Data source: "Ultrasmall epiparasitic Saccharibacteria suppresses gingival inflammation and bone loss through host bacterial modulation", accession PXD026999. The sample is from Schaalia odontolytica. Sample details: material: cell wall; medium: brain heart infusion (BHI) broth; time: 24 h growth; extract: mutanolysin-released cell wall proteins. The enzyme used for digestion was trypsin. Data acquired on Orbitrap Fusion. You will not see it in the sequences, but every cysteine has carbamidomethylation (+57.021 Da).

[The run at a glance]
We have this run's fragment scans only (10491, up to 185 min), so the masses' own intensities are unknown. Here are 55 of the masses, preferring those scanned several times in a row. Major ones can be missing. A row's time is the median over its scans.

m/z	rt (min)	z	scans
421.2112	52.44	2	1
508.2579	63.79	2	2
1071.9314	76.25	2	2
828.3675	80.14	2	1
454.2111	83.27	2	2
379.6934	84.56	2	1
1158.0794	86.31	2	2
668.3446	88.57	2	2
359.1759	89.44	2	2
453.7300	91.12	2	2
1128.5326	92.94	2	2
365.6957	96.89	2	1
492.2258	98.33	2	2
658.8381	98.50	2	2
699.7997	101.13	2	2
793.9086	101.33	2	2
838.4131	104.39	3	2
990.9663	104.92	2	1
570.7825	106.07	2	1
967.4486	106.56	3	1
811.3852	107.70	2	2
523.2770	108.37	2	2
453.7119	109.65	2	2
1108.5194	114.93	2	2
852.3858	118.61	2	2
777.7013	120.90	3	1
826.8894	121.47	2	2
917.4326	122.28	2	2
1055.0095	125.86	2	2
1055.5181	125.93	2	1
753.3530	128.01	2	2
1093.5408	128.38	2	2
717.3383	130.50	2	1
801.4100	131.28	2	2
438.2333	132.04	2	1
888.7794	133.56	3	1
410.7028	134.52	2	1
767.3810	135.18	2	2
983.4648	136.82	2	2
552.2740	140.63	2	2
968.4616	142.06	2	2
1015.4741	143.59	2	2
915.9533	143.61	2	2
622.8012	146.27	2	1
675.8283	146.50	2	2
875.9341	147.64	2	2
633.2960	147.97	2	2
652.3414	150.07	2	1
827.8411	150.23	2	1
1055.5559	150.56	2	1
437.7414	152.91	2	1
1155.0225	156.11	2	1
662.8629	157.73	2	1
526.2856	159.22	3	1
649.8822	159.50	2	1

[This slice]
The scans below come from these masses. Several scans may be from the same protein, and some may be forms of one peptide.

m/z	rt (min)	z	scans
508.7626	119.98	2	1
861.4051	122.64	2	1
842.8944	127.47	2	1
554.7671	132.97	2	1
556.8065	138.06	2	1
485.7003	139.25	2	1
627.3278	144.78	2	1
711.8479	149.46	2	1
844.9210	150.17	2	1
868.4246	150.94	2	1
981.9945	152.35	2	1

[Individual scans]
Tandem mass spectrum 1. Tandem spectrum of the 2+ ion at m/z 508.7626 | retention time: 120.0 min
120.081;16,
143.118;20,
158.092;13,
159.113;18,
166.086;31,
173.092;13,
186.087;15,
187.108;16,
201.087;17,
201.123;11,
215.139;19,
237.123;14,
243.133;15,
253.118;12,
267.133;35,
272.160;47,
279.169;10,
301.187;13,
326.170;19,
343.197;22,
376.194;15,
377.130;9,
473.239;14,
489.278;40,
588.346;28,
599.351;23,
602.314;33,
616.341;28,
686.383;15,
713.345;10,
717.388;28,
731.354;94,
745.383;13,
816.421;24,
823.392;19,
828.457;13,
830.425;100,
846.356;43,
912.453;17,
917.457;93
Marked peaks:
301.187 y3
602.314 y6
731.354 y7
830.425 y8
917.457 y9
187.108 b2
713.345 y7-H2O
159.113 a2
Call: VSVETAEGPK
How sure: probable, 90%
Runners-up: -
Protein: Fe-S cluster assembly ATPase SufC (sufC, A0A2I1I307)

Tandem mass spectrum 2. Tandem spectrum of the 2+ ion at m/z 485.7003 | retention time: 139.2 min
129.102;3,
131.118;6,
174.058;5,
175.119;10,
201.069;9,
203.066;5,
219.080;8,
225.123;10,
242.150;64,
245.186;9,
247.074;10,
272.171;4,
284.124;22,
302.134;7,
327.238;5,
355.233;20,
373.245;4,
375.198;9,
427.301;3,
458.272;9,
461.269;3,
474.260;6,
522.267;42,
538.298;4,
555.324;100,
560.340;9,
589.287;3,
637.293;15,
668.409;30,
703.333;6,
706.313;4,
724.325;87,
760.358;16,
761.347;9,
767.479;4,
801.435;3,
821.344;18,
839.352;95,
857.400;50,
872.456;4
Marked peaks:
175.119 y1
375.198 y3
522.267 y4
637.293 y5
724.325 y6
839.352 y7
247.074 b2
706.313 y6-H2O
821.344 y7-H2O
219.080 a2
203.066 int DS
Call: MDSDFAER
How sure: confident, 99%
Runners-up: -
Protein: Fe-S cluster assembly ATPase SufC (sufC, A0A2I1I307)

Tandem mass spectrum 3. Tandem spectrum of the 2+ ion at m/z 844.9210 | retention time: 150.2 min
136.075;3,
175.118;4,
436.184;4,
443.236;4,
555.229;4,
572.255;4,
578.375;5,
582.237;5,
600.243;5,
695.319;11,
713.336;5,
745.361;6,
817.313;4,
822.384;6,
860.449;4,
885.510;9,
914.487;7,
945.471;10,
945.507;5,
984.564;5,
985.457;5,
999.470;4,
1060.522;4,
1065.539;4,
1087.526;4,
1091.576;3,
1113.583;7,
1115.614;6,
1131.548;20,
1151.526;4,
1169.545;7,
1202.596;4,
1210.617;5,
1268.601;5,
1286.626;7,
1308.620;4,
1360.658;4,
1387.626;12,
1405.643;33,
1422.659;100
Marked peaks:
175.118 y1
745.361 y7
945.471 y9
1131.548 y10
1202.596 y11
1360.658 y13
Call: VVEGTAWVTGANAEQR isolated at M+1
How sure: probable, 85%
Runners-up: something else, unlikely, 15%

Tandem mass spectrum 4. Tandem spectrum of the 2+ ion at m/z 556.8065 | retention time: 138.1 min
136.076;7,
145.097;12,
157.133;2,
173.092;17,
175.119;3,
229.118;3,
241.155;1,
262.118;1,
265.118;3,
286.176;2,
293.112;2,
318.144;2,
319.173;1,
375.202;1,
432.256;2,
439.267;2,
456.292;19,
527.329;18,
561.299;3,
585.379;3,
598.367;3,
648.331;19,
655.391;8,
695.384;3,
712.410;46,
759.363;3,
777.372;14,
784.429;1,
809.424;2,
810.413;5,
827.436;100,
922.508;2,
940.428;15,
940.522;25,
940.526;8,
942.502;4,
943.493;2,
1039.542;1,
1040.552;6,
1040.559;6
Marked peaks:
175.119 y1
456.292 y4
527.329 y5
655.391 y6
712.410 y7
827.436 y8
940.522 y9
173.092 b2
286.176 b3
439.267 y4-NH3
695.384 y7-NH3
809.424 y8-H2O
810.413 y8-NH3
922.508 y9-H2O
145.097 a2
229.118 int ID
Call: TAIDGQAPALR
How sure: confident, 99%
Runners-up: -
Protein: Fe-S cluster assembly ATPase SufC (sufC, A0A2I1I307)

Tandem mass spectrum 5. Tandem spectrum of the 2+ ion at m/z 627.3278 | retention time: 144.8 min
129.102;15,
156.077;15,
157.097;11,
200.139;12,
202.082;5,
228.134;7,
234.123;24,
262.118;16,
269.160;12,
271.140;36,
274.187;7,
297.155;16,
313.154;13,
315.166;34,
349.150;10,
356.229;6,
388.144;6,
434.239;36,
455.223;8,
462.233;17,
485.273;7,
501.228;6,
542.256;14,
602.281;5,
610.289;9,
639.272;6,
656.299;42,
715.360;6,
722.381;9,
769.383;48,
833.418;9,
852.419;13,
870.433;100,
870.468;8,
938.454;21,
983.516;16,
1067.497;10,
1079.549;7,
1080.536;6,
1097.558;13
Marked peaks:
156.077 y1
269.160 y2
455.223 y4
542.256 y5
656.299 y6
769.383 y7
870.433 y8
983.516 y9
1097.558 y10
157.097 b2
271.140 b3
485.273 b5
639.272 y6-NH3
852.419 y8-H2O
1079.549 y10-H2O
1080.536 y10-NH3
129.102 a2
200.139 int NL-CO
202.082 int NS
228.134 int NL
297.155 int INS-H2O
315.166 int INS
388.144 int NSGE
Call: GVNLTINSGEIH
How sure: confident, 99%
Runners-up: -
Protein: Fe-S cluster assembly ATPase SufC (sufC, A0A2I1I307)

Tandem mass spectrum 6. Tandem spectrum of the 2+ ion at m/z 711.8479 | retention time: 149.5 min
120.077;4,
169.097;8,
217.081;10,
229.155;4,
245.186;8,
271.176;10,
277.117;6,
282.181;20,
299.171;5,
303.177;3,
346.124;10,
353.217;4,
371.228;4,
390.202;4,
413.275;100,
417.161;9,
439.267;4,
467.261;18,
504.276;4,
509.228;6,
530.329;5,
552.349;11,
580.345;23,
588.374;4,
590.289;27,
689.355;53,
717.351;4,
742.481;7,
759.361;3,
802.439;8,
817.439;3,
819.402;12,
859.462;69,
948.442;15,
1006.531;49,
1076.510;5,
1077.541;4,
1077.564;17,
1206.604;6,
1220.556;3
Marked peaks:
303.177 y3
590.289 y6
689.355 y7
802.439 y8
859.462 y9
1006.531 y10
1077.564 y11
1206.604 y12
217.081 b2
346.124 b3
417.161 b4
371.228 int IVGT
Call: TDEAFGIVGTEGAR
How sure: confident, 99%
Runners-up: -
Protein: Mercuric reductase (APY09_05900, A0A0V8RSJ4)

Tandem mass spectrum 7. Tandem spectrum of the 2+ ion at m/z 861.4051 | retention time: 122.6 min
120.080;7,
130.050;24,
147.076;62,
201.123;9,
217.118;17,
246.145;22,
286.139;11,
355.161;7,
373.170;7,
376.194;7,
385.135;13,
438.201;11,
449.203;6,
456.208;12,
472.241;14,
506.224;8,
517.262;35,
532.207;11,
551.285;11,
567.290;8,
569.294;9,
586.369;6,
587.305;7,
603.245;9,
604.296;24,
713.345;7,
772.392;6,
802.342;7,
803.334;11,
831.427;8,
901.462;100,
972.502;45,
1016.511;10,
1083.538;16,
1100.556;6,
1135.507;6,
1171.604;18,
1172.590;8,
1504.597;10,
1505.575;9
Marked peaks:
147.076 y1
246.145 y2
1135.507 y11
286.139 b3
373.170 b4
587.305 b6
130.050 y1-NH3
355.161 b4-H2O
456.208 b5-H2O
569.294 b6-H2O
713.345 b8-H2O
Call: GDLSTIGSSWQGEASVQ
How sure: probable, 90%
Runners-up: -
Protein: ESAT-6-like protein (APY09_04240, A0A0V8RZP9)

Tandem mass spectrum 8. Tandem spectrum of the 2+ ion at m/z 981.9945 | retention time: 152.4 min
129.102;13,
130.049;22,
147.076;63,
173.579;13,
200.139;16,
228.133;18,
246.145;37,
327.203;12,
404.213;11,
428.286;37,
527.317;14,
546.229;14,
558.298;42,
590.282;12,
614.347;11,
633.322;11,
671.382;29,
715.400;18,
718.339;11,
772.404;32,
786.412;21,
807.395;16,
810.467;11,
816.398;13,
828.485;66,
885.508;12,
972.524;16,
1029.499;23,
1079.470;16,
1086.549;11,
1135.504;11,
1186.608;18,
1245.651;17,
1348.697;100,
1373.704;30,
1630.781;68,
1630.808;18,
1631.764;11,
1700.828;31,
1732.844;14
Against scan 7, this peptide measures about 241.18 Da heavier. Recurring here: that scan's y1, y2 and y11. Moved by the same mass: that scan's b3 to 527.317 (b5 here), b4 to 614.347 (b6 here), b6 to 828.485 (b8 here).
Marked peaks:
147.076 y1
246.145 y2
404.213 y4
590.282 y6
718.339 y7
1135.504 y11
527.317 b5
614.347 b6
715.400 b7
828.485 b8
885.508 b9
972.524 b10
1245.651 b12
1373.704 b13
1630.808 b16
130.049 y1-NH3
228.133 y2-H2O
810.467 b8-H2O
807.395 b16-NH3++
1700.828 b17-NH3
Call: LKGDLSTIGSSWQGEASVQ
How sure: confident, 99%
Runners-up: -
Protein: ESAT-6-like protein (APY09_04240, A0A0V8RZP9)

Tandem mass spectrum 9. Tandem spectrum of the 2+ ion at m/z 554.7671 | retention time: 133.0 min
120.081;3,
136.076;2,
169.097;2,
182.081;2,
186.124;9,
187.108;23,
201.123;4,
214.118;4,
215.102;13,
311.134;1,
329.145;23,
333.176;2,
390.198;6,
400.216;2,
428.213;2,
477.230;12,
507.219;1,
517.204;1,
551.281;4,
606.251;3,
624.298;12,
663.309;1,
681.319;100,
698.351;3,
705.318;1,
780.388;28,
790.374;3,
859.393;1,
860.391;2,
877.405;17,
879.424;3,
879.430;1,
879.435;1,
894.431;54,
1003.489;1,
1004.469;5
Marked peaks:
333.176 y3
390.198 y4
477.230 y5
624.298 y6
681.319 y7
780.388 y8
894.431 y9
215.102 b2
329.145 b3
428.213 b4
663.309 y7-H2O
877.405 y9-NH3
311.134 b3-H2O
187.108 a2
400.216 a4
186.124 int VN-CO
214.118 int VN
120.081 F immonium
Call: DVNVGFSGGEK
How sure: confident, 99%
Runners-up: -
Protein: Fe-S cluster assembly ATPase SufC (sufC, A0A2I1I307)

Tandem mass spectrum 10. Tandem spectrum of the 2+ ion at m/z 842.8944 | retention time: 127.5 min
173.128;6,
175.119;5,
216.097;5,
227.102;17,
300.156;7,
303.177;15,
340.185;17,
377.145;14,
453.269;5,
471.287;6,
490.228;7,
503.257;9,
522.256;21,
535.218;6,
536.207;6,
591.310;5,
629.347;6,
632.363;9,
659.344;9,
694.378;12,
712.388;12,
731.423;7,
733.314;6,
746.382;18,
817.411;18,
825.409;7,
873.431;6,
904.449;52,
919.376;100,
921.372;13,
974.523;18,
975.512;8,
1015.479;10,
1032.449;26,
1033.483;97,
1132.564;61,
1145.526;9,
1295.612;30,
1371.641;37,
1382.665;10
Marked peaks:
175.119 y1
303.177 y3
503.257 y5
659.344 y7
746.382 y8
817.411 y9
904.449 y10
1033.483 y11
1132.564 y12
1295.612 y13
1382.665 y14
1015.479 y11-H2O
535.218 b5-H2O
536.207 b5-NH3
216.097 int NT
300.156 int VAE
Call: SNTSYVESASGVAEGAR
How sure: confident, 99%
Runners-up: -
Protein: Permease (APY09_01215, A0A0V8RY61)

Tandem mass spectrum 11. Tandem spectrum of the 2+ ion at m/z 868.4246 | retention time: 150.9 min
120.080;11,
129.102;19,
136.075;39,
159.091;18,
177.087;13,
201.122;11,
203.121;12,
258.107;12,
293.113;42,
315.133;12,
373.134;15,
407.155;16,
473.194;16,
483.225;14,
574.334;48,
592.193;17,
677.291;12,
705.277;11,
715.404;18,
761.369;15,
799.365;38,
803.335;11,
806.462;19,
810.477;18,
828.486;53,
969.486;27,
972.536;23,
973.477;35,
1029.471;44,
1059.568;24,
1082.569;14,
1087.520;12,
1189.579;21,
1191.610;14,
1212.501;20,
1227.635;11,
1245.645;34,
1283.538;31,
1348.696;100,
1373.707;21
Compared with scan 8, the neutral mass is about 227.14 Da lighter. Shared peaks include that scan's b7, b8, b10, b12 and b13.
Marked peaks:
177.087 y2
677.291 y6
715.404 b7
828.486 b8
972.536 b10
1059.568 b11
1245.645 b12
1373.707 b13
473.194 y5-H2O
810.477 b8-H2O
1227.635 b12-H2O
258.107 int GEA
159.091 W immonium
Call: LKGDLSTIGSSWQGEAS
How sure: probable, 90%
Runners-up: -
Protein: ESAT-6-like protein (APY09_04240, A0A0V8RZP9)

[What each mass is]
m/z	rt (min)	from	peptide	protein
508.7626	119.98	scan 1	VSVETAEGPK	sufC
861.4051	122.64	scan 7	GDLSTIGSSWQGEASVQ	ESAT-6-like protein (A0A0V8RZP9)
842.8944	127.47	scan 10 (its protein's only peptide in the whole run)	SNTSYVESASGVAEGAR	Permease (A0A0V8RY61) (rests on one peptide)
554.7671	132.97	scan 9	DVNVGFSGGEK	sufC
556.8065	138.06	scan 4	TAIDGQAPALR	sufC
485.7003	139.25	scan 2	MDSDFAER	sufC
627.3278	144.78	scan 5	GVNLTINSGEIH	sufC
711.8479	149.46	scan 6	TDEAFGIVGTEGAR	Mercuric reductase (A0A0V8RSJ4)
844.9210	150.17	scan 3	VVEGTAWVTGANAEQR isolated at M+1	-
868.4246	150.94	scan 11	LKGDLSTIGSSWQGEAS	ESAT-6-like protein (A0A0V8RZP9)
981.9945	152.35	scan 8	LKGDLSTIGSSWQGEASVQ	ESAT-6-like protein (A0A0V8RZP9)

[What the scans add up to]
- Scans 1, 2, 4, 5 and 9: 5 peptides of Fe-S cluster assembly ATPase SufC (sufC, A0A2I1I307). These scans cover residues 11-20, 25-36, 110-120 and 135-153 of its 250 residues.
- Scans 7, 8 and 11: 3 peptides of ESAT-6-like protein (APY09_04240, A0A0V8RZP9). These scans cover residues 36-54 of its 105 residues.